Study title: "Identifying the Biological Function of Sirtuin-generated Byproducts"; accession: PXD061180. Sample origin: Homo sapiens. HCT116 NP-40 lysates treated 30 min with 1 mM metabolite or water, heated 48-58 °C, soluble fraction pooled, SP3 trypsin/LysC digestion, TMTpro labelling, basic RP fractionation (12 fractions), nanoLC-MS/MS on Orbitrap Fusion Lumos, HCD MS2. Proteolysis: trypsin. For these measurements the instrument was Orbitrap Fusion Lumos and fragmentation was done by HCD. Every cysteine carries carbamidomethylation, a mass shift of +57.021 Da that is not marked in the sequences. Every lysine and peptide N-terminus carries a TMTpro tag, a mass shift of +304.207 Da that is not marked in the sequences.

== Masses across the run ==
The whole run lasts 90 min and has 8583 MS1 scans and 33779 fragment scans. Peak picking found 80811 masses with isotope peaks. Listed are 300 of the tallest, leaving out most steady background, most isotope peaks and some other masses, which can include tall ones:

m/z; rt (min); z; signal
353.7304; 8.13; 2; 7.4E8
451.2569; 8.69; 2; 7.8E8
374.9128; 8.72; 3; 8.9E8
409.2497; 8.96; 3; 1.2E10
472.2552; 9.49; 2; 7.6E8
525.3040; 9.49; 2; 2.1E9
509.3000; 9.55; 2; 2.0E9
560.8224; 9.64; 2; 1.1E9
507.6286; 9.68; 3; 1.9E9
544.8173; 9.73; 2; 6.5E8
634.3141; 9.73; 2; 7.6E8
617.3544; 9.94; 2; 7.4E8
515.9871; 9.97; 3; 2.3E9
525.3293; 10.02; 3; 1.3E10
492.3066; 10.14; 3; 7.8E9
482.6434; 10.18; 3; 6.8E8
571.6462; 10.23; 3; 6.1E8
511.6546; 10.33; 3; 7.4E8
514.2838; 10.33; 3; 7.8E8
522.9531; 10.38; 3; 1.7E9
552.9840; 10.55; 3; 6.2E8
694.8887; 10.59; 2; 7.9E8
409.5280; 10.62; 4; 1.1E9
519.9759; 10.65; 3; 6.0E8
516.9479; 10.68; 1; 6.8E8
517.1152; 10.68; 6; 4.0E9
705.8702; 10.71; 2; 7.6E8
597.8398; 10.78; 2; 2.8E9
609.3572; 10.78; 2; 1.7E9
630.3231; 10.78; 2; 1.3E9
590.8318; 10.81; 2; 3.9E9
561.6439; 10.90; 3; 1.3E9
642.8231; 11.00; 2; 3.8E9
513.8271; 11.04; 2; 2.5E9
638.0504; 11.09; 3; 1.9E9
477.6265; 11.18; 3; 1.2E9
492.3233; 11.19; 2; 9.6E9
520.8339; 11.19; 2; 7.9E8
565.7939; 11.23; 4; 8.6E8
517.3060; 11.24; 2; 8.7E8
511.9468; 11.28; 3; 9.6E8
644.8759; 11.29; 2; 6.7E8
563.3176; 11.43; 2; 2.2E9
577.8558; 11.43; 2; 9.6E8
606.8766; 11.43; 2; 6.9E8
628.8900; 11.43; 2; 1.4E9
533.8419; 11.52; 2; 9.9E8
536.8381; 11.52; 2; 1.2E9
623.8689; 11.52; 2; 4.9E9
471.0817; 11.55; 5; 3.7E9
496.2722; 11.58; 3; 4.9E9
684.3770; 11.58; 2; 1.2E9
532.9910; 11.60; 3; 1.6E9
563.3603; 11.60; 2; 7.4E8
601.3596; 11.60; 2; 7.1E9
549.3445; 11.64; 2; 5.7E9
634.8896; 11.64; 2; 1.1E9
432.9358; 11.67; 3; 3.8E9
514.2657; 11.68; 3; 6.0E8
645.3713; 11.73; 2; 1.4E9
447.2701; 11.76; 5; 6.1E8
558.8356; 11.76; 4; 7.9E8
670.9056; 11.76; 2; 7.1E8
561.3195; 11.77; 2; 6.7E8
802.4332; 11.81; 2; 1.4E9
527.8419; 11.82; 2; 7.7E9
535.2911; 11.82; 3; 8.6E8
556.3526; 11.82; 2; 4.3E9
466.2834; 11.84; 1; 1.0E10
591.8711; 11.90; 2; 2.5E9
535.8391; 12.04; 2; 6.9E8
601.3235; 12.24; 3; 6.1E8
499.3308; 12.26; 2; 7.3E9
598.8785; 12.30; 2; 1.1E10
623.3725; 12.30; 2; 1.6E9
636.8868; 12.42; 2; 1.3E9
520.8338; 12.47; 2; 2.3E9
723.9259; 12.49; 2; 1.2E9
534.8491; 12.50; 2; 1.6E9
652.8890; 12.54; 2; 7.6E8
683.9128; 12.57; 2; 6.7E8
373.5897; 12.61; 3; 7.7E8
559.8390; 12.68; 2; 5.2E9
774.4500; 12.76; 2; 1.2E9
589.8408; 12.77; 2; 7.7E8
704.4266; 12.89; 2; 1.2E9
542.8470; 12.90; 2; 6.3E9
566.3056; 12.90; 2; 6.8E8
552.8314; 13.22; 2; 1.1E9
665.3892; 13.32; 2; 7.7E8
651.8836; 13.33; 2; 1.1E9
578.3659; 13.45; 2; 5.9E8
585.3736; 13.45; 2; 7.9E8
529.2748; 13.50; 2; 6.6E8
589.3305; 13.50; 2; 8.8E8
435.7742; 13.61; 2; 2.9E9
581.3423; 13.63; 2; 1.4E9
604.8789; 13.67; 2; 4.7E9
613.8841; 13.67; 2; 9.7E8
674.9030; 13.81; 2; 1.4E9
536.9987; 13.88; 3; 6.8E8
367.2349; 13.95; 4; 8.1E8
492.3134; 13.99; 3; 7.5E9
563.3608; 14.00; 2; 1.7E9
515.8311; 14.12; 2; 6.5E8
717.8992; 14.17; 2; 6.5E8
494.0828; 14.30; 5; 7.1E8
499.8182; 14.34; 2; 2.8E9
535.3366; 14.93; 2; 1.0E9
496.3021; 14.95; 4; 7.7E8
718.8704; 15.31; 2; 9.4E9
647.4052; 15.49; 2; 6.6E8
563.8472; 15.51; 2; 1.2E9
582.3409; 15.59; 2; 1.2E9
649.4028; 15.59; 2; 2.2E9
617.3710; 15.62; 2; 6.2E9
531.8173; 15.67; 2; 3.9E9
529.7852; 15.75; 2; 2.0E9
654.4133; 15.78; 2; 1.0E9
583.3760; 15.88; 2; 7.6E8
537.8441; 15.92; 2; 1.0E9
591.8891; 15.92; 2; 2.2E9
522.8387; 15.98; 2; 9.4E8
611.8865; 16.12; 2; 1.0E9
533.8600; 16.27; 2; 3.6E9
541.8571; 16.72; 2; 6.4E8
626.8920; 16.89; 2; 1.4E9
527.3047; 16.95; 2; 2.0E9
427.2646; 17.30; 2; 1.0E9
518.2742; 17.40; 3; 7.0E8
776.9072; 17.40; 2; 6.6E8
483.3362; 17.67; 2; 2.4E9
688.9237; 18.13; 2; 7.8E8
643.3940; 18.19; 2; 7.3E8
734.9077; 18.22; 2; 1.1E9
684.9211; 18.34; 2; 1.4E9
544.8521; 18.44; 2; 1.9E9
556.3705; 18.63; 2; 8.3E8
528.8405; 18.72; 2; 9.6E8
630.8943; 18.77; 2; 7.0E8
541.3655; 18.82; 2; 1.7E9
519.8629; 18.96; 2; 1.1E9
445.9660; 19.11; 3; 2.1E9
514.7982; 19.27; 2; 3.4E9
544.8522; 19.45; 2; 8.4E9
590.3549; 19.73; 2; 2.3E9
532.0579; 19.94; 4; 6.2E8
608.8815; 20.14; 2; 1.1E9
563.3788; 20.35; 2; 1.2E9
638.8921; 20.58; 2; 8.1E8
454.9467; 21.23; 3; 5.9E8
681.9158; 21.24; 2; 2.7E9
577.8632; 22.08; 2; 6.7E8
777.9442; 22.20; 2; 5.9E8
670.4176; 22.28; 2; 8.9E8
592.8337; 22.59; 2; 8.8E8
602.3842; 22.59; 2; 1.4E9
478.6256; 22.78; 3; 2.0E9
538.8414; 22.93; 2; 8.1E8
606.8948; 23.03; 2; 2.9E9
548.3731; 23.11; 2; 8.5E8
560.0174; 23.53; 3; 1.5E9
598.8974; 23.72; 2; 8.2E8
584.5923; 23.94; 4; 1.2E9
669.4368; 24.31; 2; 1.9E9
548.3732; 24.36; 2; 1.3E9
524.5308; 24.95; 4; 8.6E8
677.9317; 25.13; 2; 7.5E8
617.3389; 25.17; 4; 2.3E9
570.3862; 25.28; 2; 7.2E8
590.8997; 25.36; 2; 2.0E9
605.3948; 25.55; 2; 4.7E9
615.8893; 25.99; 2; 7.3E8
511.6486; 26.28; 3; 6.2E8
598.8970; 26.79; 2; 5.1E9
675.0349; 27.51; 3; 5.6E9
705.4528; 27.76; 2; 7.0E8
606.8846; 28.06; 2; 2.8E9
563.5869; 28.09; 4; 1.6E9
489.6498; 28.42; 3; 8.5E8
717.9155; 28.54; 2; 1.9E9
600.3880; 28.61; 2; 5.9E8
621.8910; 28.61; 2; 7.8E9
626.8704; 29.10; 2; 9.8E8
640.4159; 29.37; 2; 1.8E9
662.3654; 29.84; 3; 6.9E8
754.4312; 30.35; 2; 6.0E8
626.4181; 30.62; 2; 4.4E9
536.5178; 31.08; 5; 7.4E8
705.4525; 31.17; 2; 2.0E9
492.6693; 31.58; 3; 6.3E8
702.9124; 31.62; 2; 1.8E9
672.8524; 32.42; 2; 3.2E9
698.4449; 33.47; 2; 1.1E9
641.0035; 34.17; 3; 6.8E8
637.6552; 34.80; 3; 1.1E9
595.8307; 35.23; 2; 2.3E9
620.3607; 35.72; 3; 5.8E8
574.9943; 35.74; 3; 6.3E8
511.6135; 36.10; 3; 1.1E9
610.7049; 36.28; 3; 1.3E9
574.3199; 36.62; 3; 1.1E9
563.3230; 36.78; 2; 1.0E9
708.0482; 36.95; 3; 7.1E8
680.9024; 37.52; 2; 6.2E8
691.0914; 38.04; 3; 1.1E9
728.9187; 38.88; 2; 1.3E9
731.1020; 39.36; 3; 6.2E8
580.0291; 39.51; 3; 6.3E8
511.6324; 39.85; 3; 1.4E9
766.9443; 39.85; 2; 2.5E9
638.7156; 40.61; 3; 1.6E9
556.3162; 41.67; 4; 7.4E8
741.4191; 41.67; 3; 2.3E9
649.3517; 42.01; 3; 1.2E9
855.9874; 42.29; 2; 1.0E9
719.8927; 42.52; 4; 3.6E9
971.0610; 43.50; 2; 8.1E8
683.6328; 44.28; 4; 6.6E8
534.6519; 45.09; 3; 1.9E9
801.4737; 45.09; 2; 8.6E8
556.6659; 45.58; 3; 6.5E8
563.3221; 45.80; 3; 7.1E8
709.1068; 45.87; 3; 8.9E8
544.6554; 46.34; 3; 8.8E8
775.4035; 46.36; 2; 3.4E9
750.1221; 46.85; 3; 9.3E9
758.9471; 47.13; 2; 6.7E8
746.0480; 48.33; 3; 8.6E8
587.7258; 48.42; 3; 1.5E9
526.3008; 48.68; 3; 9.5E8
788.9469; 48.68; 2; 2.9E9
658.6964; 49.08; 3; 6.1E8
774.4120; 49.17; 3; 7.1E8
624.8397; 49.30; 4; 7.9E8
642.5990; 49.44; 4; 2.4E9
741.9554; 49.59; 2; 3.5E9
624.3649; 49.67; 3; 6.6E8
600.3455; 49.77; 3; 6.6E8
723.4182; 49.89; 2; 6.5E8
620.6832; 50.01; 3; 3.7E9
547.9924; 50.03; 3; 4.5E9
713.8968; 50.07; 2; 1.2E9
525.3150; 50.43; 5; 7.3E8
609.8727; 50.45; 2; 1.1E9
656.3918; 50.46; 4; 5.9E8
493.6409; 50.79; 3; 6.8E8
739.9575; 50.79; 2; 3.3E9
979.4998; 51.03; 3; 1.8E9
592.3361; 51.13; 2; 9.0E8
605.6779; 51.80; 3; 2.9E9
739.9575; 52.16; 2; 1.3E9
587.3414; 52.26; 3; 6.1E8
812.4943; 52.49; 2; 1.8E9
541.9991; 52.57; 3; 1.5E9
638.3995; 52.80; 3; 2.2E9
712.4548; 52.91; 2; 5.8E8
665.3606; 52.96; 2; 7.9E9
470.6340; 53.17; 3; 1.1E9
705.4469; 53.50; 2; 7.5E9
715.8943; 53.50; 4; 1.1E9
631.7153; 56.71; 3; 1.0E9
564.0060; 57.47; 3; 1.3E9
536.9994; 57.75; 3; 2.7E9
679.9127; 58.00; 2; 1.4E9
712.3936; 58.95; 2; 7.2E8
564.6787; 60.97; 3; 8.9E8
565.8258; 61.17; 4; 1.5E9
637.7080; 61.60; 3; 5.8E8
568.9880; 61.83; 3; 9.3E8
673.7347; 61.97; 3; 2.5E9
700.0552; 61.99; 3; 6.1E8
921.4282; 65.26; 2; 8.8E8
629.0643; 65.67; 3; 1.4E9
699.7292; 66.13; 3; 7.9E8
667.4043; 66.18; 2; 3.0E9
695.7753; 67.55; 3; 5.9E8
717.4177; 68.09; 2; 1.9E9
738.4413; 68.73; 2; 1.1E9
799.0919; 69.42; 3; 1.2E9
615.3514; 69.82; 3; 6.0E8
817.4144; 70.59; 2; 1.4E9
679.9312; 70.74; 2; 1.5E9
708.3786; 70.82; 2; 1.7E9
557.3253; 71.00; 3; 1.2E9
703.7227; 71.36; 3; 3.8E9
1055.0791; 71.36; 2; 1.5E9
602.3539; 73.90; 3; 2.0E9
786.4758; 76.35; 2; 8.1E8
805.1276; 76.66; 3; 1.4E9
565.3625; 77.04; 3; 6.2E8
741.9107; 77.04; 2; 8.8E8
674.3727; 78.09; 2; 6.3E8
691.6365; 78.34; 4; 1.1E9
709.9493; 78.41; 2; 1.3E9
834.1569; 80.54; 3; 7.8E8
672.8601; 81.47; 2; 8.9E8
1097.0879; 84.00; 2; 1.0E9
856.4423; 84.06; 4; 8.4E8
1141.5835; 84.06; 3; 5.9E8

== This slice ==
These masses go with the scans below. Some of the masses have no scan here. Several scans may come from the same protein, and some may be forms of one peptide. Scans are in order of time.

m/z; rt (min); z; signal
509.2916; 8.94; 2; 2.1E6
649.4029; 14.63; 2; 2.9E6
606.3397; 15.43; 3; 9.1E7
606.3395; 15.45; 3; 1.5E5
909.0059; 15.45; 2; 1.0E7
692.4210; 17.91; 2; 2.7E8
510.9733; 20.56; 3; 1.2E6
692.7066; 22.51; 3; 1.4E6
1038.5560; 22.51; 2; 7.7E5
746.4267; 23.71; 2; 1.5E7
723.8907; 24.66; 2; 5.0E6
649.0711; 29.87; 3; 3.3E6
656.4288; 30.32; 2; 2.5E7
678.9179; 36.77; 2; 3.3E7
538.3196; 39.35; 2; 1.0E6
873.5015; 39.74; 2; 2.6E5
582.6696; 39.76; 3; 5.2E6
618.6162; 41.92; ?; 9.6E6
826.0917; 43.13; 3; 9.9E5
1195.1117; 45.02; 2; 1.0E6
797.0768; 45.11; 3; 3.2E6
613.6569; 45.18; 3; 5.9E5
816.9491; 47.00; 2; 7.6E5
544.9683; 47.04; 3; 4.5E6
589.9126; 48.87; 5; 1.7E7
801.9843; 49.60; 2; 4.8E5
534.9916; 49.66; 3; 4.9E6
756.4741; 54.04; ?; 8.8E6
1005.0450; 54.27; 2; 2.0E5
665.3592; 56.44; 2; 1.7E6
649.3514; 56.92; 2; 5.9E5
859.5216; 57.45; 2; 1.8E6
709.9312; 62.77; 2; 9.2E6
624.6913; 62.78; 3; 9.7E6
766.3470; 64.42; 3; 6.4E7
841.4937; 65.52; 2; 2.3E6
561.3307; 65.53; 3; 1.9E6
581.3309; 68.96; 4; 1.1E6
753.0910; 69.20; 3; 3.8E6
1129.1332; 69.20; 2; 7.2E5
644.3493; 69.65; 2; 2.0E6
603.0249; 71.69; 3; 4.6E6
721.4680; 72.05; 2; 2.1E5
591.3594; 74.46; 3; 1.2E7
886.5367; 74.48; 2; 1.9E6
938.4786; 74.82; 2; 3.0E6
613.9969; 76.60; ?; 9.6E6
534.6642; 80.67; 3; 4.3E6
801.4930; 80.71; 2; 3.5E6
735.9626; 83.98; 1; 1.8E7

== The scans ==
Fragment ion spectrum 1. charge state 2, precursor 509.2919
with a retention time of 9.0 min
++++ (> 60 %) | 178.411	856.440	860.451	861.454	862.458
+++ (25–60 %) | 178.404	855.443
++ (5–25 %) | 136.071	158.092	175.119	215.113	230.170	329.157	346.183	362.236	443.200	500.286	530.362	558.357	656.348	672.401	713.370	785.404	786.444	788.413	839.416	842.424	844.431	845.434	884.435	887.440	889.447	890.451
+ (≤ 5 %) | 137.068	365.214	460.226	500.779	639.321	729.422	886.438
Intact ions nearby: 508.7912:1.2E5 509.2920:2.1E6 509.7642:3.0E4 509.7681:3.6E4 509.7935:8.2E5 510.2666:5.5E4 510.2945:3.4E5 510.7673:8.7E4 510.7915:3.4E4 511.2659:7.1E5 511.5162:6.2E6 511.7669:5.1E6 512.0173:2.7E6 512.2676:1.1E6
Proposed sequence: GPVNGGGR
Assignment confidence: very strong
Fragment annotation:
mz,ion
158.092,y1-NH3
175.119,y1
215.113,y2-NH3
329.157,y4-NH3
346.183,y4
362.236,b1
443.200,y5-NH3
460.226,y5
500.286,p-H2O++
500.779,p-NH3++
530.362,a3
558.357,b3
639.321,y7-NH3
656.348,y7
672.401,b4
729.422,b5
786.444,b6

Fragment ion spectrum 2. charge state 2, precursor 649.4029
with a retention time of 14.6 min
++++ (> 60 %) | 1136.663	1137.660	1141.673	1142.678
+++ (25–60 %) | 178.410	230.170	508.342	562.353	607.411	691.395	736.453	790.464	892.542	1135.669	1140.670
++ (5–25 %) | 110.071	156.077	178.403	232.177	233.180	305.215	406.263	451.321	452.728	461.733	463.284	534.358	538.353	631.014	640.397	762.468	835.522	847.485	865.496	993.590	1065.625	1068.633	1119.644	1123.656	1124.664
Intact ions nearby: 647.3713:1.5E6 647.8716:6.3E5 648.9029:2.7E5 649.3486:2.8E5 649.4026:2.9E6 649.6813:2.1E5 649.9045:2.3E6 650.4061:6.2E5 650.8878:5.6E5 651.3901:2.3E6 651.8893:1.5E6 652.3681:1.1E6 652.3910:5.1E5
Proposed sequence: TGVEVGK
Assignment confidence: very strong
Fragment annotation:
mz,ion
305.215,cleaved tag
406.263,b1
451.321,y1
463.284,b2
508.342,y2
534.358,a3
562.353,b3
607.411,y3
640.397,p-H2O++
691.395,b4
736.453,y4
762.468,a5
790.464,b5
835.522,y5
847.485,b6
892.542,y6

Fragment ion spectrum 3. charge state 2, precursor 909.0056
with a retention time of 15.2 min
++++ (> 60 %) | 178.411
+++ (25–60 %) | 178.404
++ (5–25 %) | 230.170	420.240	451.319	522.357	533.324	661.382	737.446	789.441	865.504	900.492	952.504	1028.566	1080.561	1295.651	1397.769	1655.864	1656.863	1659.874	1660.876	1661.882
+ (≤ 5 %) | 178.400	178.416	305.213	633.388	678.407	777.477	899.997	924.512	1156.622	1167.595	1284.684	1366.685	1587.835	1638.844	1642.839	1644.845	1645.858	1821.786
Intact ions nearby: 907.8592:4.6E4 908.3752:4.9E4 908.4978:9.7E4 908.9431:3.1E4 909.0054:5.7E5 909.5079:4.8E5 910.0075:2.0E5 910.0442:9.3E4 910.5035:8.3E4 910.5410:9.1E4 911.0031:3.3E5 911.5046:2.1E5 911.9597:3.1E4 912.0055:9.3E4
Proposed sequence: DLQQYQSQAK
Assignment confidence: very strong
Fragment annotation:
mz,ion
305.213,cleaved tag
420.240,b1
451.319,y1
522.357,y2
533.324,b2
633.388,a3
661.382,b3
737.446,y4
789.441,b4
865.504,y5
899.997,p-H2O++
900.492,p-NH3++
924.512,a5
952.504,b5
1028.566,y6
1080.561,b6
1156.622,y7
1167.595,b7
1284.684,y8
1295.651,b8
1366.685,b9
1397.769,y9

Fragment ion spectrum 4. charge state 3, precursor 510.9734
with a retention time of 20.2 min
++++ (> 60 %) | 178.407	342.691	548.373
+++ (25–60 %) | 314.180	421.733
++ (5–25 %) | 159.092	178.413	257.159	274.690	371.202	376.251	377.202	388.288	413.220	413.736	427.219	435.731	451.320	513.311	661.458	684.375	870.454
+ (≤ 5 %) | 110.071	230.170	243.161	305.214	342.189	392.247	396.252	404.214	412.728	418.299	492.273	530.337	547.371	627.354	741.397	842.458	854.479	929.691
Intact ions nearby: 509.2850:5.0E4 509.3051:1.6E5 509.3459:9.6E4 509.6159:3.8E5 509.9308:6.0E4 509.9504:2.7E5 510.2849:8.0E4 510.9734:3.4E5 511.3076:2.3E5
Proposed sequence: AHNGWIPK
Assignment confidence: very strong
Fragment annotation:
mz,ion
110.071,H immonium
159.092,W immonium
257.159,b2++
274.690,y2++
305.214,cleaved tag
314.180,b3++
342.691,b4++
376.251,b1
427.219,b5-NH3++
435.731,b5++
451.320,y1
492.273,b6++
513.311,b2
548.373,y2
627.354,b3
661.458,y3
684.375,b4
842.458,a5
870.454,b5

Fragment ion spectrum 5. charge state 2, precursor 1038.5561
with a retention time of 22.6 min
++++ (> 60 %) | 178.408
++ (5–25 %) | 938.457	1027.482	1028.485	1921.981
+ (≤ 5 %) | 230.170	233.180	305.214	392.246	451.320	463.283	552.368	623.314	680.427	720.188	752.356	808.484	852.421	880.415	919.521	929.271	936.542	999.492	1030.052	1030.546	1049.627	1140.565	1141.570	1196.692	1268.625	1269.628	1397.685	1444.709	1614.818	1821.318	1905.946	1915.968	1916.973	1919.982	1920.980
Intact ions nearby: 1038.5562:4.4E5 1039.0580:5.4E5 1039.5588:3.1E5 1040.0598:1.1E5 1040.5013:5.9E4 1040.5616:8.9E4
Proposed sequence: SACEQFIQQQTK
Assignment confidence: very strong
Fragment annotation:
mz,ion
305.214,cleaved tag
392.246,b1
451.320,y1
463.283,b2
552.368,y2
623.314,b3
680.427,y3
752.356,b4
808.484,y4
852.421,a5
880.415,b5
919.521,y5-NH3
936.542,y5
999.492,a6
1027.482,b6
1028.485,b6 13C
1049.627,y6
1140.565,b7
1196.692,y7
1268.625,b8
1269.628,b8 13C

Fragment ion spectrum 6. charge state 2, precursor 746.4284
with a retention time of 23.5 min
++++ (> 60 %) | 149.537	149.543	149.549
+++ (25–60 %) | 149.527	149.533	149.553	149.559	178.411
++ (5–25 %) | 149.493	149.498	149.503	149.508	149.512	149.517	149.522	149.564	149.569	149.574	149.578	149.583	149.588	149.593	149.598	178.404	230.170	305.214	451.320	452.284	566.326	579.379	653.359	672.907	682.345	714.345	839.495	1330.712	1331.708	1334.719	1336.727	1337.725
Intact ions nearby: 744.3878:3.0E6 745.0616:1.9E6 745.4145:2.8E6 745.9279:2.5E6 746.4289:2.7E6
Proposed sequence: FNSPYGAK
Assignment confidence: moderate
Fragment annotation:
mz,ion
305.214,cleaved tag
451.320,y1
452.284,b1
566.326,b2
579.379,y3
653.359,b3
839.495,y5

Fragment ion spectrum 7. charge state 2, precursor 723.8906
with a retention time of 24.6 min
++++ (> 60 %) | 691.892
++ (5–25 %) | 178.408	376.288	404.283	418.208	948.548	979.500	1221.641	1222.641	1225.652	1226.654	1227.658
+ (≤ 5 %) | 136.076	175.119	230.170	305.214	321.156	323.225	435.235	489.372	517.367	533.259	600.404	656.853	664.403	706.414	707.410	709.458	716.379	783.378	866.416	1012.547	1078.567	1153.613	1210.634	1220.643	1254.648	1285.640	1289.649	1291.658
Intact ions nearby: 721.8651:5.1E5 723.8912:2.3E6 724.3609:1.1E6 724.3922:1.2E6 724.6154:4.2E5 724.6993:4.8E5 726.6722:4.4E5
Proposed sequence: VLM(+15.99)YGQPYR
Assignment confidence: very strong
Fragment annotation:
mz,ion
136.076,Y immonium
175.119,y1
305.214,cleaved tag
321.156,y2-NH3
376.288,a1
404.283,b1
418.208,y3-NH3
435.235,y3
489.372,a2
517.367,b2
600.404,b3-CH4SO
664.403,b3
691.892,p-CH4SO++
783.378,y6
866.416,y7-CH4SO
948.548,b6-CH4SO
979.500,y8-CH4SO
1012.547,b6
1254.648,b8-H2O

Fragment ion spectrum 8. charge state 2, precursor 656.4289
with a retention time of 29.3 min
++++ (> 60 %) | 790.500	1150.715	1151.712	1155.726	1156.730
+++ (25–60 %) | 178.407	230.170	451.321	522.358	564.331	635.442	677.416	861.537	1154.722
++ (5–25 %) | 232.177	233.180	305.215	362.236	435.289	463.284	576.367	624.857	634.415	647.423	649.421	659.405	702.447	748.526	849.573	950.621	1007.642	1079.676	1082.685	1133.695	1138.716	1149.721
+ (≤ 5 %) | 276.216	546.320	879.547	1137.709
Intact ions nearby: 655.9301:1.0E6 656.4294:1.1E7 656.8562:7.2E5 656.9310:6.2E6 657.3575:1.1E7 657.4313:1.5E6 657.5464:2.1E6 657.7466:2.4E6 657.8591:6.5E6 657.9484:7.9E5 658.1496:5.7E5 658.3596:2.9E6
Proposed sequence: GTTILAK
Assignment confidence: moderate
Other candidates: GTTIIAK [very weak]
Mass alone cannot separate the I and L versions.
Fragment annotation for the first candidate:
mz,ion
305.215,cleaved tag
362.236,b1
435.289,a2
451.321,y1
463.284,b2
522.358,y2
546.320,b3-H2O
564.331,b3
635.442,y3
647.423,p-H2O++
649.421,a4
659.405,b4-H2O
677.416,b4
748.526,y4
790.500,b5
849.573,y5
861.537,b6
950.621,y6

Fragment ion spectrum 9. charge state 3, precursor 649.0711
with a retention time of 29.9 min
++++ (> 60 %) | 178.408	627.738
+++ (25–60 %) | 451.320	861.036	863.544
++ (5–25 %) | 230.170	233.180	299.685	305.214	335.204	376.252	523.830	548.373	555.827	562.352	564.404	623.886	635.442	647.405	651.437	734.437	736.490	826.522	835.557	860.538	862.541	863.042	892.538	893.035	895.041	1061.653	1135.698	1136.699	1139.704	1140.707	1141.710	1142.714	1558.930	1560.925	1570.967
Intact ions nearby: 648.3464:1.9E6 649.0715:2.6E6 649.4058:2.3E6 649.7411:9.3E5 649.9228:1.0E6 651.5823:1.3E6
Proposed sequence: M(+15.99)KPEVTALK
Assignment confidence: very strong
Fragment annotation:
mz,ion
305.214,cleaved tag
451.320,y1
555.827,b4++
564.404,y2
627.738,p-CH4SO+++
635.442,y3
736.490,y4
835.557,y5
1061.653,y7

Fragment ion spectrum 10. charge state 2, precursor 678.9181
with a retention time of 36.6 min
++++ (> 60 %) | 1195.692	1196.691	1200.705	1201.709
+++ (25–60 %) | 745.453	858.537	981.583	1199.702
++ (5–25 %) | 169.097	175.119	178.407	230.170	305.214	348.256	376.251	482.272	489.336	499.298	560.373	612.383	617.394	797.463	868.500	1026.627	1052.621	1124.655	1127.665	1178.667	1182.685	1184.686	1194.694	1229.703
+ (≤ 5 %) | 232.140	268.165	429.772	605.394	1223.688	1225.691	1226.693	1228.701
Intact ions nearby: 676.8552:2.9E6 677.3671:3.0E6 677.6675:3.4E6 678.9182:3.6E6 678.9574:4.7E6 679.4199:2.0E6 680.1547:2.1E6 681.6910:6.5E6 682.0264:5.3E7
Proposed sequence: ALAGQLPAVGR
Assignment confidence: very strong
Fragment annotation:
mz,ion
175.119,y1
232.140,y2
268.165,int(PAV)
305.214,cleaved tag
348.256,a1
376.251,b1
482.272,y5-NH3
489.336,b2
499.298,y5
560.373,b3
612.383,y6
617.394,b4
745.453,b5
797.463,y8
858.537,b6
868.500,y9
981.583,y10
1026.627,b8

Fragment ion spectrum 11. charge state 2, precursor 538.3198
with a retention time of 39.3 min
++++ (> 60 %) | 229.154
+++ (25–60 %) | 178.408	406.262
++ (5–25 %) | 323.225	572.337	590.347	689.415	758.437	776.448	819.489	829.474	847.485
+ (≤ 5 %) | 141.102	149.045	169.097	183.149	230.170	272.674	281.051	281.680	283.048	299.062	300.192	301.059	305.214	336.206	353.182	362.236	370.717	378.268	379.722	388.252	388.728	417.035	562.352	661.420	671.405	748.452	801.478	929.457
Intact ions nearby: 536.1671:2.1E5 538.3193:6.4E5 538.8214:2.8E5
Proposed sequence: TPSVSAPL
Assignment confidence: very strong
Fragment annotation:
mz,ion
141.102,int(AP-CO)
169.097,int(AP)
229.154,y2
300.192,y3
305.214,cleaved tag
378.268,a1
406.262,b1
562.352,a3
572.337,b3-H2O
590.347,b3
661.420,a4
671.405,b4-H2O
689.415,b4
748.452,a5
758.437,b5-H2O
776.448,b5
819.489,a6
829.474,b6-H2O
847.485,b6

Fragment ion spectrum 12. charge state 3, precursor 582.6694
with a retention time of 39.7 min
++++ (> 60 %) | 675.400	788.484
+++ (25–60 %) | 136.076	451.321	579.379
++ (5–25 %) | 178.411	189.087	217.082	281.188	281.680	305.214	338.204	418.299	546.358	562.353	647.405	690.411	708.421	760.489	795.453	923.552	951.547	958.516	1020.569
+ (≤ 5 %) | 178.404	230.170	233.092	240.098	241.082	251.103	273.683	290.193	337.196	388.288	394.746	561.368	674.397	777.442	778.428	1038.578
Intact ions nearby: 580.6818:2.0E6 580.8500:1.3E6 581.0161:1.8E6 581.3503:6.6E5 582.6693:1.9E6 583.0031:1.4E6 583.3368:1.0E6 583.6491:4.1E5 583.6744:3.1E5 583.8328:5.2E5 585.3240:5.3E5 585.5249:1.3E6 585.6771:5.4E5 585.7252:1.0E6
Proposed sequence: LQELYSEQK
Assignment confidence: very strong
Fragment annotation:
mz,ion
136.076,Y immonium
189.087,int(SE-CO)
217.082,int(SE)
233.092,int(YS-H2O)
251.103,int(YS)
281.680,y2-NH3++
290.193,y2++
305.214,cleaved tag
418.299,b1
451.321,y1
546.358,b2
561.368,y2-H2O
562.353,y2-NH3
579.379,y2
647.405,a3
675.400,b3
690.411,y3-H2O
708.421,y3
760.489,a4
777.442,y4-H2O
778.428,y4-NH3
788.484,b4
795.453,y4
923.552,a5
951.547,b5
958.516,y5
1020.569,b6-H2O
1038.578,b6

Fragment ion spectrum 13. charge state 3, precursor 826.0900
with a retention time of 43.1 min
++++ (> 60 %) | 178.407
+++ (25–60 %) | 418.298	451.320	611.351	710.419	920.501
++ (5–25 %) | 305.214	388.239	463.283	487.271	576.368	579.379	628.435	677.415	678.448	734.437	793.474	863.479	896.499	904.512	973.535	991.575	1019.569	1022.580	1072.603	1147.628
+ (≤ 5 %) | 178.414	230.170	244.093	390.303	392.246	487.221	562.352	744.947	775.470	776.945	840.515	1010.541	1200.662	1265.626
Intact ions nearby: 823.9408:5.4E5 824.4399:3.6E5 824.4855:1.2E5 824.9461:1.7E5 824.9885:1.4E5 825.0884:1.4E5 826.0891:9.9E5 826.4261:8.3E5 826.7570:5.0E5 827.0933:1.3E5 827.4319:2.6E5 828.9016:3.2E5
Proposed sequence: SALTGEGVQDGM(+15.99)NWVCK
Assignment confidence: very strong
Fragment annotation:
mz,ion
244.093,int(QD)
305.214,cleaved tag
392.246,b1
451.320,y1
463.283,b2
576.368,b3
611.351,y2
677.415,b4
710.419,y3
734.437,b5
863.479,b6
896.499,y4
920.501,b7
991.575,a8
1010.541,y5
1019.569,b8
1147.628,b9
1265.626,y8-CH4SO

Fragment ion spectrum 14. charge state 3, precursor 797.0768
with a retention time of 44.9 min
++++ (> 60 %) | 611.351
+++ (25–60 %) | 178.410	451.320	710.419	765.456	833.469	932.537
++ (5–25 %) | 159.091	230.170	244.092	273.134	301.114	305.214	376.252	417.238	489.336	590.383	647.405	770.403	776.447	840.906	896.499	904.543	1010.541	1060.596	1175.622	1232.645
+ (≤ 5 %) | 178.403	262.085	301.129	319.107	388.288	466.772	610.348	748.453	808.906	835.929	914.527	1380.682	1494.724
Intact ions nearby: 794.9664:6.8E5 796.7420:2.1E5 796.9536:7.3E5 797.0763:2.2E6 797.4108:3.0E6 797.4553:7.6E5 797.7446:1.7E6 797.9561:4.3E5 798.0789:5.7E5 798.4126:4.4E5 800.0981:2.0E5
Relative to scan 13, this peptide measures about 87.04 Da lighter. Recurring here: scan 13's y1, y2, y3, y4 and y5. Shifted by that mass: scan 13's b2 to 376.252 (b1 here), b3 to 489.336 (b2 here), b4 to 590.383 (b3 here), b5 to 647.405 (b4 here), b6 to 776.447 (b5 here).
Proposed sequence: ALTGEGVQDGM(+15.99)NWVCK
Assignment confidence: very strong
Fragment annotation:
mz,ion
159.091,W immonium
244.092,int(QD)
262.085,int(M(+15.99)N)
273.134,int(NW-CO)
301.114,int(QDG)
301.129,int(NW)
305.214,cleaved tag
319.107,int(GM(+15.99)N)
376.252,b1
451.320,y1
489.336,b2
590.383,b3
611.351,y2
647.405,b4
710.419,y3
748.453,a5
776.447,b5
833.469,b6
896.499,y4
904.543,a7
914.527,b7-H2O
932.537,b7
1010.541,y5
1060.596,b8
1175.622,b9
1232.645,b10

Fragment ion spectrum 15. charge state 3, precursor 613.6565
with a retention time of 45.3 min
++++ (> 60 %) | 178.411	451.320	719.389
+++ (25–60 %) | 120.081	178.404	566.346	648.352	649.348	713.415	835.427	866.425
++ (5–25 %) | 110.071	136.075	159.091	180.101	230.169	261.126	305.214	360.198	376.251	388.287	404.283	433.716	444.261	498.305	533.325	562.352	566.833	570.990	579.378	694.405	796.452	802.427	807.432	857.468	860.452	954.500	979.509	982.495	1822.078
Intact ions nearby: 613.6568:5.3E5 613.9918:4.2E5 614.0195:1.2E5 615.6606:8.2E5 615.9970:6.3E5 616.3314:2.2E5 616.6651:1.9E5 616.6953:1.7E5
Proposed sequence: VEDAM(+15.99)LM(+15.99)FDK
Assignment confidence: very strong
Fragment annotation:
mz,ion
120.081,F immonium
261.126,int(M(+15.99)L)
305.214,cleaved tag
404.283,b1
451.320,y1
533.325,b2
566.346,y2
648.352,b3
713.415,y3
719.389,b4
796.452,y4-CH4SO
802.427,b5-CH4SO
860.452,y4
866.425,b5
979.509,b6

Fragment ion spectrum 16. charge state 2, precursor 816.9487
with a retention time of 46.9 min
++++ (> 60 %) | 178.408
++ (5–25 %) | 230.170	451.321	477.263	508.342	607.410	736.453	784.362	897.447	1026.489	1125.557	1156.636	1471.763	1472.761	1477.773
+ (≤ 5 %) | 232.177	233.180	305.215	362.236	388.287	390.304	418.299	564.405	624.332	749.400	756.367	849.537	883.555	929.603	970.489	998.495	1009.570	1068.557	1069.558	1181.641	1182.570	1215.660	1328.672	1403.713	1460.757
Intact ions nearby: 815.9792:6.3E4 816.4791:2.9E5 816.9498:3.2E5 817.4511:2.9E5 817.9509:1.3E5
Proposed sequence: GDFCIEVGK
Assignment confidence: very strong
Fragment annotation:
mz,ion
305.215,cleaved tag
362.236,b1
451.321,y1
477.263,b2
508.342,y2
607.410,y3
624.332,b3
736.453,y4
756.367,a4
784.362,b4
849.537,y5
897.447,b5
998.495,a6
1009.570,y6
1026.489,b6
1125.557,b7
1156.636,y7
1182.570,b8
Another precursor seems to contribute: LSEDYGVLK (2+, m/z 816.48): y2 564.405, b4 749.400, y5 883.555, b7 1068.557, b8 1181.641

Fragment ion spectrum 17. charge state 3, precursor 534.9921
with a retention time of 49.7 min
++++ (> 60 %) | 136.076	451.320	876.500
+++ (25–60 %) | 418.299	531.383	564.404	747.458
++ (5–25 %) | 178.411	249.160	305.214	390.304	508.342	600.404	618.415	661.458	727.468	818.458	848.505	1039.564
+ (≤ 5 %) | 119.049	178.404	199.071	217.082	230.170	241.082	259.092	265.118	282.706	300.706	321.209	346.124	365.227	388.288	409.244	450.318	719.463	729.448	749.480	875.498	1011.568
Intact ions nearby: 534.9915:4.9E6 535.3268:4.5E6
Proposed sequence: IISEEYIK
Assignment confidence: very strong
Fragment annotation:
mz,ion
136.076,Y immonium
199.071,int(SE-H2O)
217.082,int(SE)
241.082,int(EE-H2O)
259.092,int(EE)
282.706,y2++
305.214,cleaved tag
346.124,int(SEE)
390.304,a1
418.299,b1
451.320,y1
531.383,b2
564.404,y2
600.404,b3-H2O
618.415,b3
719.463,a4
727.468,y3
729.448,b4-H2O
747.458,b4
848.505,a5
876.500,b5
1011.568,a6
1039.564,b6

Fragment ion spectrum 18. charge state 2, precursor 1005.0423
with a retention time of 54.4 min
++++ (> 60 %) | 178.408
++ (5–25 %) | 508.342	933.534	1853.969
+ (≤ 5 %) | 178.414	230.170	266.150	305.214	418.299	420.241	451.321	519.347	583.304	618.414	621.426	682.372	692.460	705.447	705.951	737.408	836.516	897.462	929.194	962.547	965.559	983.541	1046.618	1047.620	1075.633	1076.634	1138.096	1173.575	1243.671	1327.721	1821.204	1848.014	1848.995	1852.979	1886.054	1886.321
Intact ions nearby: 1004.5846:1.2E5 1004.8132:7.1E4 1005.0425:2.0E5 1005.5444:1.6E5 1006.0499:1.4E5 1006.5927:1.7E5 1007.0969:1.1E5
Proposed sequence: DYVSQFEGSALGK
Assignment confidence: very strong
Fragment annotation:
mz,ion
305.214,cleaved tag
420.241,b1
451.321,y1
508.342,y2
583.304,b2
621.426,y3
682.372,b3
692.460,y4
836.516,y6
897.462,b5
965.559,y7
1173.575,b7
1327.721,y10

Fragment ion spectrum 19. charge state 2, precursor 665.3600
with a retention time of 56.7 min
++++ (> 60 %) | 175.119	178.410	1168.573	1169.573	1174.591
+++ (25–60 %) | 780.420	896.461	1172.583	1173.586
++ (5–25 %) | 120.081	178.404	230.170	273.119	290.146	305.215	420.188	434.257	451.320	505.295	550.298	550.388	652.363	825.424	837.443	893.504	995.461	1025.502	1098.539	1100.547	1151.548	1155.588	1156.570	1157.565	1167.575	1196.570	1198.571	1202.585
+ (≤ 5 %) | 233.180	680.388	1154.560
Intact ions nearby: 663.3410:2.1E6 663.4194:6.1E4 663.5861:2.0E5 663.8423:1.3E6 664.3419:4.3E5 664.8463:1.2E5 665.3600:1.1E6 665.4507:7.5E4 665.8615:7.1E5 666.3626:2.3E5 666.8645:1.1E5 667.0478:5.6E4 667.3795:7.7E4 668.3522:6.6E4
Proposed sequence: EAFQLFDR
Assignment confidence: very strong
Fragment annotation:
mz,ion
120.081,F immonium
175.119,y1
273.119,y2-NH3
290.146,y2
305.215,cleaved tag
420.188,y3-NH3
434.257,b1
505.295,b2
550.298,y4
652.363,b3
780.420,b4
825.424,y6
893.504,b5
896.461,y7

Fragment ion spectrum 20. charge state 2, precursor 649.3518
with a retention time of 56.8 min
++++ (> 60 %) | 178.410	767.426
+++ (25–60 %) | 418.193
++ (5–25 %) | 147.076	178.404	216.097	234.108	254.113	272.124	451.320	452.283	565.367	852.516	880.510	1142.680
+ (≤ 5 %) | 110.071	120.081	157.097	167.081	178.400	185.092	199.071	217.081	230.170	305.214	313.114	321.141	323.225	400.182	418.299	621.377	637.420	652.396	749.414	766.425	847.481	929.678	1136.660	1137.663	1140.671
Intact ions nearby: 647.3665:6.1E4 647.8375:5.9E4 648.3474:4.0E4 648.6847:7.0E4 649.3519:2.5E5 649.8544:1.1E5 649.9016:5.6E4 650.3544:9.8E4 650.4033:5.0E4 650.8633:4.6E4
Proposed sequence: FLSDIPSSQ
Assignment confidence: very strong
Fragment annotation:
mz,ion
120.081,F immonium
147.076,y1
157.097,int(PS-CO)
167.081,int(PS-H2O)
185.092,int(PS)
216.097,y2-H2O
217.081,y2-NH3
234.108,y2
254.113,int(PSS-H2O)
272.124,int(PSS)
305.214,cleaved tag
321.141,y3
400.182,y4-H2O
418.193,y4
452.283,b1
565.367,b2
652.396,b3
749.414,b4-H2O
767.426,b4
852.516,a5
880.510,b5

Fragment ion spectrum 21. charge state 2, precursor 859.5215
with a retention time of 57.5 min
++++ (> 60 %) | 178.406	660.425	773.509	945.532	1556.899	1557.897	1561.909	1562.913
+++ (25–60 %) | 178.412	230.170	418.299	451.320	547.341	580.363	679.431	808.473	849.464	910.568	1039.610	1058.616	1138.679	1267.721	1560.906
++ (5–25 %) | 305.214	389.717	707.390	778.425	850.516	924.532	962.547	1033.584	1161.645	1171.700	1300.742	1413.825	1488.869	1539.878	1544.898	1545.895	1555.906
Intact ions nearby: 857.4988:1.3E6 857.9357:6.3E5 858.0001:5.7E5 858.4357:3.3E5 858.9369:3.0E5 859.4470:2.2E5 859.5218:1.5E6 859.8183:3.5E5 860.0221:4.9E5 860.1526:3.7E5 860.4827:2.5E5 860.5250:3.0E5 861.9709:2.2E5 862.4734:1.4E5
Proposed sequence: LELLHEVEK
Assignment confidence: very strong
Fragment annotation:
mz,ion
305.214,cleaved tag
418.299,b1
451.320,y1
547.341,b2
580.363,y2
660.425,b3
679.431,y3
773.509,b4
808.473,y4
850.516,p-H2O++
910.568,b5
945.532,y5
1039.610,b6
1058.616,y6
1138.679,b7
1171.700,y7
1267.721,b8
1300.742,y8
Another precursor seems to contribute: SVSEAALAQPQGPLGTDSLK (3+, m/z 859.82): b4 707.390, b5 778.425, b6 849.464, y6 924.532, b7 962.547, b8 1033.584, b9 1161.645

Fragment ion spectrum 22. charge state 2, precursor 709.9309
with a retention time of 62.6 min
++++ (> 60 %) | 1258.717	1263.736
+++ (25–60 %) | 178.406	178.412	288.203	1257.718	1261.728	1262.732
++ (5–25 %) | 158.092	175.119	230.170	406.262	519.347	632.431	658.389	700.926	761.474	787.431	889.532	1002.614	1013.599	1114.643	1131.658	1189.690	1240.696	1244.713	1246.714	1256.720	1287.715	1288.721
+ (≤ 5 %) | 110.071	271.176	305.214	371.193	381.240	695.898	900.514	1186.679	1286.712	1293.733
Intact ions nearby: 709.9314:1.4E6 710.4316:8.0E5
Proposed sequence: TLIEQIELR
Assignment confidence: very strong
Fragment annotation:
mz,ion
158.092,y1-NH3
175.119,y1
271.176,y2-NH3
288.203,y2
305.214,cleaved tag
371.193,int(IEQ)
406.262,b1
519.347,b2
632.431,b3
658.389,y5
700.926,p-H2O++
761.474,b4
787.431,y6
889.532,b5
900.514,y7
1002.614,b6
1013.599,y8
1131.658,b7

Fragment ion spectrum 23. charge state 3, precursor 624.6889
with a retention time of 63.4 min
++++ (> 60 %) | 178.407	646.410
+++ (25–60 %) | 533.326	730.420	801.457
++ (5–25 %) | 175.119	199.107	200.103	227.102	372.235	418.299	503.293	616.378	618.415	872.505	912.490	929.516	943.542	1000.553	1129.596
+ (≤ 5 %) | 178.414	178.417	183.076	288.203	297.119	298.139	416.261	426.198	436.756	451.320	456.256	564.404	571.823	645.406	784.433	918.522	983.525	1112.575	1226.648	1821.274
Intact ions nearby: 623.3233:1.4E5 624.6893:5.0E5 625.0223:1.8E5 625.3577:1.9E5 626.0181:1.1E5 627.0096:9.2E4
Proposed sequence: IDLPEAQANLSQLR
Assignment confidence: very strong
Fragment annotation:
mz,ion
175.119,y1
199.107,int(PE-CO)
200.103,int(AQ)
227.102,int(PE)
288.203,y2
298.139,int(PEA)
416.261,y3
418.299,b1
426.198,int(PEAQ)
456.256,y8-H2O++
503.293,y4
533.326,b2
616.378,y5
618.415,a3
646.410,b3
730.420,y6
784.433,y7-NH3
801.457,y7
872.505,b5
912.490,y8-NH3
929.516,y8
943.542,b6
983.525,y9-NH3
1000.553,y9
1112.575,y10-NH3
1129.596,y10
1226.648,y11

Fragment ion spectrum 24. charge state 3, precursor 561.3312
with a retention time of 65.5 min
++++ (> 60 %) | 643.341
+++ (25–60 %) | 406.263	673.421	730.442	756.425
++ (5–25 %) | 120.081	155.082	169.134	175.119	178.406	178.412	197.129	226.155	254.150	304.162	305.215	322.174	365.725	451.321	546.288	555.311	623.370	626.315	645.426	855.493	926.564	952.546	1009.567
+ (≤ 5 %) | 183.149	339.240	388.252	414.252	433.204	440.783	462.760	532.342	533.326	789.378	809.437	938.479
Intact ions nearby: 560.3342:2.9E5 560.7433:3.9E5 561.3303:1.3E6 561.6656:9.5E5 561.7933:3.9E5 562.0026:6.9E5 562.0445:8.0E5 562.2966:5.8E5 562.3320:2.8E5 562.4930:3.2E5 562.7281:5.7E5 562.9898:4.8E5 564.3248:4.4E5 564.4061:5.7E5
Proposed sequence: TPGIGPVLPLEER
Assignment confidence: very strong
Fragment annotation:
mz,ion
155.082,int(PG)
169.134,int(PV-CO)
175.119,y1
197.129,int(PV)
254.150,int(GPV)
304.162,y2
305.215,cleaved tag
322.174,y5++
406.263,b1
433.204,y3
532.342,a3
546.288,y4
626.315,y5-NH3
643.341,y5
645.426,a4
673.421,b4
730.442,b5
756.425,y6
855.493,y7
926.564,b7
952.546,y8
1009.567,y9

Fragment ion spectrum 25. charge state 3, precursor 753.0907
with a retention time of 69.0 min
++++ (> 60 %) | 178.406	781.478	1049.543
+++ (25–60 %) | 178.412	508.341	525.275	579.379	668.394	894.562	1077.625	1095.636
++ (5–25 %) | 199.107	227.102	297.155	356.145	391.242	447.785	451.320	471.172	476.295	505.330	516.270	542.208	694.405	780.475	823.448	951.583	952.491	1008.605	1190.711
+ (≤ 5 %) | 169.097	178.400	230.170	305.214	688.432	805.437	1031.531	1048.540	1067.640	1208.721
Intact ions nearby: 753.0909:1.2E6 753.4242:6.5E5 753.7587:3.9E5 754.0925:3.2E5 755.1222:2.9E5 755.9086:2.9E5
Proposed sequence: SIYLIGGSIPEEDAGK
Assignment confidence: very strong
Fragment annotation:
mz,ion
199.107,int(PE-CO)
227.102,int(PE)
305.214,cleaved tag
356.145,int(PEE)
451.320,y1
471.172,int(PEED)
505.330,b2
508.341,y2
516.270,y7-H2O++
525.275,y7++
542.208,int(PEEDA)
579.379,y3
668.394,b3
694.405,y4
781.478,b4
805.437,y5-H2O
823.448,y5
894.562,b5
951.583,b6
952.491,y6
1008.605,b7
1031.531,y7-H2O
1049.543,y7
1067.640,a8
1077.625,b8-H2O
1095.636,b8
1190.711,b9-H2O
1208.721,b9

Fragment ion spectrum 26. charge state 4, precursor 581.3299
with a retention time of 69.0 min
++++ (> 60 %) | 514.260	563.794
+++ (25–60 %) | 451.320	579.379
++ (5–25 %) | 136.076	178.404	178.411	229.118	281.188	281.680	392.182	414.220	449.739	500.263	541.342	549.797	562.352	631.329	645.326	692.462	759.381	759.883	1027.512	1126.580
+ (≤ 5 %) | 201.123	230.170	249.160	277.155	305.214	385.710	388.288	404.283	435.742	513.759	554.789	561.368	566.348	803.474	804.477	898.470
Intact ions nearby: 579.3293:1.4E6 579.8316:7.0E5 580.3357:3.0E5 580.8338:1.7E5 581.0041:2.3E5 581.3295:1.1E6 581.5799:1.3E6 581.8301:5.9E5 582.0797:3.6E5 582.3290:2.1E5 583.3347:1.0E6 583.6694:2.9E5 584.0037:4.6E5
Proposed sequence: VHGGDGAEVYIDLLQK
Assignment confidence: very strong
Fragment annotation:
mz,ion
136.076,Y immonium
201.123,int(EV-CO)
229.118,int(EV)
249.160,int(YI-CO)
277.155,int(YI)
281.680,y2-NH3++
305.214,cleaved tag
385.710,b5++
392.182,int(EVY)
404.283,b1
414.220,b6++
449.739,b7++
451.320,y1
514.260,b8++
541.342,b2
554.789,b9-H2O++
561.368,y2-H2O
562.352,y2-NH3
563.794,b9++
579.379,y2
645.326,b10++
692.462,y3
759.381,b12++
759.883,b12++ 13C
898.470,b7
1027.512,b8
1126.580,b9

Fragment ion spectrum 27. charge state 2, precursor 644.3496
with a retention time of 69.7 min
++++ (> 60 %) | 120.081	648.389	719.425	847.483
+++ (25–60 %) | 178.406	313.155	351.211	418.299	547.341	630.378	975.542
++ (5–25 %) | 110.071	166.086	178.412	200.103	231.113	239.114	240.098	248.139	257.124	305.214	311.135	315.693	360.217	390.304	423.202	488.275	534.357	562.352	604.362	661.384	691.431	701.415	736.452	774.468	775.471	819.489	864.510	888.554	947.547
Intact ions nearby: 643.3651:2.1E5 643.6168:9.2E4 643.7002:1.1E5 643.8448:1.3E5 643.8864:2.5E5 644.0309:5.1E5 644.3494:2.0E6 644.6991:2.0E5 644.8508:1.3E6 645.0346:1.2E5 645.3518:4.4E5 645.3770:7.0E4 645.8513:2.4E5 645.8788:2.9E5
Proposed sequence: IETAQQFF
Assignment confidence: very strong
Fragment annotation:
mz,ion
120.081,F immonium
166.086,y1
200.103,int(AQ)
257.124,int(QQ)
305.214,cleaved tag
313.155,y2
390.304,a1
418.299,b1
423.202,y3-H2O
547.341,b2
630.378,b3-H2O
648.389,b3
691.431,a4
701.415,b4-H2O
719.425,b4
819.489,a5
847.483,b5
947.547,a6
975.542,b6

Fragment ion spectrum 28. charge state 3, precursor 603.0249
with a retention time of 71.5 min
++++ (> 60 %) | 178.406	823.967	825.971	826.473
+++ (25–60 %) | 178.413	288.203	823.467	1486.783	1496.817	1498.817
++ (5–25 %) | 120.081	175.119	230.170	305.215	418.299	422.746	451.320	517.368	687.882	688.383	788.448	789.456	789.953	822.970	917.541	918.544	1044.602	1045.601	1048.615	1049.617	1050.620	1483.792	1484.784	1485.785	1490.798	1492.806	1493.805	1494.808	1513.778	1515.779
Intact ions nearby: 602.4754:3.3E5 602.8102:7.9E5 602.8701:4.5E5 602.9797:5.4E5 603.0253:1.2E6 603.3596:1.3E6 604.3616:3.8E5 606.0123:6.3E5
Proposed sequence: unknown

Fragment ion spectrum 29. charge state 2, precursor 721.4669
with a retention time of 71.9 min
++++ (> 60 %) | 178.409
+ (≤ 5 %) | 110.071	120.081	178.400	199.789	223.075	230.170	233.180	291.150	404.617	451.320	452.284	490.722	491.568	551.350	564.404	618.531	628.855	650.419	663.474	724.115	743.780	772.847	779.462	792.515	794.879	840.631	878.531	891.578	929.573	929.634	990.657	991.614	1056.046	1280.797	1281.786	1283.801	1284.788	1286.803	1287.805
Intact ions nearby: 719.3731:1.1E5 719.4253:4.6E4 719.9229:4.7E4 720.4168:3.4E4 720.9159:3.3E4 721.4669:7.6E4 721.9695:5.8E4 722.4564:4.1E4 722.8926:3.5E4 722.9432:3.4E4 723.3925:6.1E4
Proposed sequence: FLDVVLK
Assignment confidence: strong
Fragment annotation:
mz,ion
120.081,F immonium
451.320,y1
452.284,b1
564.404,y2
663.474,y3
779.462,b4
878.531,b5
990.657,y6
991.614,b6

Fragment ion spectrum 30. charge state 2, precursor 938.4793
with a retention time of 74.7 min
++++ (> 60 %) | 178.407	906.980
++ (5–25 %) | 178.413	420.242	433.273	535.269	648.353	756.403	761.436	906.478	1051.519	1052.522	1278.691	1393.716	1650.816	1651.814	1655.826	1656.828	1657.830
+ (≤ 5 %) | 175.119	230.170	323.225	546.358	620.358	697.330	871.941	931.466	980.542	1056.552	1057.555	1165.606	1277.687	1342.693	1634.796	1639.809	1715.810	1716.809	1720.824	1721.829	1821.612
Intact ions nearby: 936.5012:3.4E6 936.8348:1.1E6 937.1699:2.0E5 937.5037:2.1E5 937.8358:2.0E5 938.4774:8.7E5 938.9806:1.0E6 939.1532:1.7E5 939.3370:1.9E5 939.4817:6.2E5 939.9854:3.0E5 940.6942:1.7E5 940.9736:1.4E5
Proposed sequence: DDILPM(+15.99)DLGTFYR
Assignment confidence: very strong
Fragment annotation:
mz,ion
175.119,y1
420.242,b1
535.269,b2
620.358,a3
648.353,b3
756.403,y6
761.436,b4
906.478,p-CH4SO++
1051.519,y9-CH4SO
1056.552,b7-CH4SO
1057.555,b7-CH4SO 13C
1277.687,y11-CH4SO

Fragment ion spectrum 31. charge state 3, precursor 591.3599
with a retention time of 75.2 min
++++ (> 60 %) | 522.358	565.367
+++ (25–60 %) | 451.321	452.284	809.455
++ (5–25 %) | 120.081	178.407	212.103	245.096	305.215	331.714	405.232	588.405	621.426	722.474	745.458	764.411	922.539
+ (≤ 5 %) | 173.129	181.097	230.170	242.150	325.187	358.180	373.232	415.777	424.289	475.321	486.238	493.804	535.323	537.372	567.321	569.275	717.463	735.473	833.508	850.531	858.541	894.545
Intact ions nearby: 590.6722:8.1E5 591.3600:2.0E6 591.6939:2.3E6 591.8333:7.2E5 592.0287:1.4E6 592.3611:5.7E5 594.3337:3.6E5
Proposed sequence: FLPM(+15.99)LQTVAK
Assignment confidence: very strong
Fragment annotation:
mz,ion
120.081,F immonium
242.150,int(LQ)
245.096,int(PM(+15.99))
305.215,cleaved tag
358.180,int(LPM(+15.99))
424.289,a1
451.321,y1
452.284,b1
486.238,int(PM(+15.99)LQ)
522.358,y2
537.372,a2
565.367,b2
621.426,y3
722.474,y4
745.458,b4-CH4SO
809.455,b4
833.508,y5-NH3
850.531,y5
858.541,b5-CH4SO
894.545,a5
922.539,b5

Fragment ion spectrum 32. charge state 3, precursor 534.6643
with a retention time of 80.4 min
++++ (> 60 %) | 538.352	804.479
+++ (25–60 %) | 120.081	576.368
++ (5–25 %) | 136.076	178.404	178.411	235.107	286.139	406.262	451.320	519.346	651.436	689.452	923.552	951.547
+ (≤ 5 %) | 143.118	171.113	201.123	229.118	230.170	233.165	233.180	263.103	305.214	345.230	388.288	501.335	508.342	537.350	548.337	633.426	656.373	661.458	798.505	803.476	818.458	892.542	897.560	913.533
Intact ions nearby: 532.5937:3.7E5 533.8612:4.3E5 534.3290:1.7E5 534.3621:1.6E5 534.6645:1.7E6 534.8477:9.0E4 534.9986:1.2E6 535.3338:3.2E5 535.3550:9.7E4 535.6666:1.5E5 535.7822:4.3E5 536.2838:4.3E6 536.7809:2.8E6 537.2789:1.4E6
Proposed sequence: TIGIDFLSK
Assignment confidence: very strong
Fragment annotation:
mz,ion
120.081,F immonium
143.118,int(IG-CO)
171.113,int(IG)
201.123,int(LS)
229.118,int(ID)
235.107,int(DF-CO)
263.103,int(DF)
286.139,int(GID)
305.214,cleaved tag
406.262,b1
451.320,y1
501.335,b2-H2O
519.346,b2
538.352,y2
576.368,b3
633.426,y3-H2O
651.436,y3
661.458,a4
689.452,b4
798.505,y4
804.479,b5
913.533,y5
923.552,a6
951.547,b6

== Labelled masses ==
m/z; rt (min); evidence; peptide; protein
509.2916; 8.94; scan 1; GPVNGGGR; LIMD1
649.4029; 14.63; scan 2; TGVEVGK; FLNC
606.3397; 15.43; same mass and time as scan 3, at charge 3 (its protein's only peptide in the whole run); DLQQYQSQAK; SEC22B (rests on one peptide)
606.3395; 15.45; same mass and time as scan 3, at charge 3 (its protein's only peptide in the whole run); DLQQYQSQAK; SEC22B (rests on one peptide)
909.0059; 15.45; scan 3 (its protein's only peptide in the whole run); DLQQYQSQAK; SEC22B (rests on one peptide)
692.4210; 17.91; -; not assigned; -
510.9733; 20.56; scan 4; AHNGWIPK; ETNK1
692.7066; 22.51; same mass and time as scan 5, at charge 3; SACEQFIQQQTK; COG3
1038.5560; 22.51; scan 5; SACEQFIQQQTK; COG3
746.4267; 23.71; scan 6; FNSPYGAK (uncertain); NIT2, if the peptide is right
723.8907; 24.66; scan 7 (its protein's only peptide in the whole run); VLM(+15.99)YGQPYR; BSCL2 (rests on one peptide)
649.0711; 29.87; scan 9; M(+15.99)KPEVTALK; ETNK1
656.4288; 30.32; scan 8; GTTILAK (I or L uncertain); VAMP7 (or a close relative)
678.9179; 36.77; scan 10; ALAGQLPAVGR; ATG13
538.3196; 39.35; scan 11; TPSVSAPL; LIMD1
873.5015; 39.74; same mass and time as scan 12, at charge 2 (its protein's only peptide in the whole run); LQELYSEQK; PHLDB2 (rests on one peptide)
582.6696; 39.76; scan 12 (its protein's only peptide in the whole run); LQELYSEQK; PHLDB2 (rests on one peptide)
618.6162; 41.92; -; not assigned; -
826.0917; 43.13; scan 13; SALTGEGVQDGM(+15.99)NWVCK; ARL3
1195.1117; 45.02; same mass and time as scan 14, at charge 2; ALTGEGVQDGM(+15.99)NWVCK; ARL3
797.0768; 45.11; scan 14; ALTGEGVQDGM(+15.99)NWVCK; ARL3
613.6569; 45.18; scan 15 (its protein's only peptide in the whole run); VEDAM(+15.99)LM(+15.99)FDK; MSI2 (rests on one peptide)
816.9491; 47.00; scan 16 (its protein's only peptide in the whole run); GDFCIEVGK; NME3 (rests on one peptide)
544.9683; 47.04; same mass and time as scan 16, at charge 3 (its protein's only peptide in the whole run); GDFCIEVGK; NME3 (rests on one peptide)
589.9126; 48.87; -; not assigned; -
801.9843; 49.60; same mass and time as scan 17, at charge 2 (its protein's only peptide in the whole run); IISEEYIK; AMZ2 (rests on one peptide)
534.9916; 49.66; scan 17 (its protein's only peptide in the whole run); IISEEYIK; AMZ2 (rests on one peptide)
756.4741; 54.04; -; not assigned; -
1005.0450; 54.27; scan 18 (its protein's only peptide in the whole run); DYVSQFEGSALGK; APOA1 (rests on one peptide)
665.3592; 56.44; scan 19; EAFQLFDR; MYL6
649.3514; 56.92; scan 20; FLSDIPSSQ; ETNK1
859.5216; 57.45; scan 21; LELLHEVEK; KIF1B
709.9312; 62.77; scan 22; TLIEQIELR; COG3
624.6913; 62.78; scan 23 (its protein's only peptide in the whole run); IDLPEAQANLSQLR; MTG2 (rests on one peptide)
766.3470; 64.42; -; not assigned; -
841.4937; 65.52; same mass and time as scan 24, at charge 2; TPGIGPVLPLEER; FGD4
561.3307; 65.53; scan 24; TPGIGPVLPLEER; FGD4
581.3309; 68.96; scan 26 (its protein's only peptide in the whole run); VHGGDGAEVYIDLLQK; TUBGCP2 (rests on one peptide)
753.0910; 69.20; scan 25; SIYLIGGSIPEEDAGK; NIT2
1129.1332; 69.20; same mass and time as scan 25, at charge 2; SIYLIGGSIPEEDAGK; NIT2
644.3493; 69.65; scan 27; IETAQQFF; COG3
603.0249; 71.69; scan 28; not assigned; -
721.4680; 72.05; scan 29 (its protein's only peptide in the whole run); FLDVVLK; FREM2 (rests on one peptide)
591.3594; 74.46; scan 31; FLPM(+15.99)LQTVAK; MYL6
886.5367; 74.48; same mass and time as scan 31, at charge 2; FLPM(+15.99)LQTVAK; MYL6
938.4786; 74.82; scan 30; DDILPM(+15.99)DLGTFYR; ATG13
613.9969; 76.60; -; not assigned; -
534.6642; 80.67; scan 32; TIGIDFLSK; RAB6A (or a close relative)
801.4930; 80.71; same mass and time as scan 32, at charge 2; TIGIDFLSK; RAB6A (or a close relative)
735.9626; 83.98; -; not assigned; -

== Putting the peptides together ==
- Scans 1 and 11: 2 peptides of LIM domain-containing protein 1 (LIMD1, Q9UGP4). These scans cover residues 76-83 and 294-301 of its 676 residues.
- Scans 4, 9 and 20: 3 peptides of Ethanolamine kinase 1 (ETNK1, Q9HBU6). These scans cover residues 242-249, 276-284 and 441-449 of its 452 residues.
- Scans 5, 22 and 27: 3 peptides of Conserved oligomeric Golgi complex subunit 3 (COG3, Q96JB2). These scans cover residues 102-109, 309-317 and 695-706 of its 828 residues.
- Scans 10 and 30: 2 peptides of Autophagy-related protein 13 (ATG13, O75143). These scans cover residues 68-78 and 456-468 of its 517 residues.
- Scans 13 and 14: 2 peptides of ADP-ribosylation factor-like protein 3 (ARL3, P36405). These scans cover residues 159-175 of its 182 residues.
- Scans 19 and 31: 2 peptides of Myosin light polypeptide 6 (MYL6, P60660). These scans cover residues 14-21 and 70-79 of its 151 residues.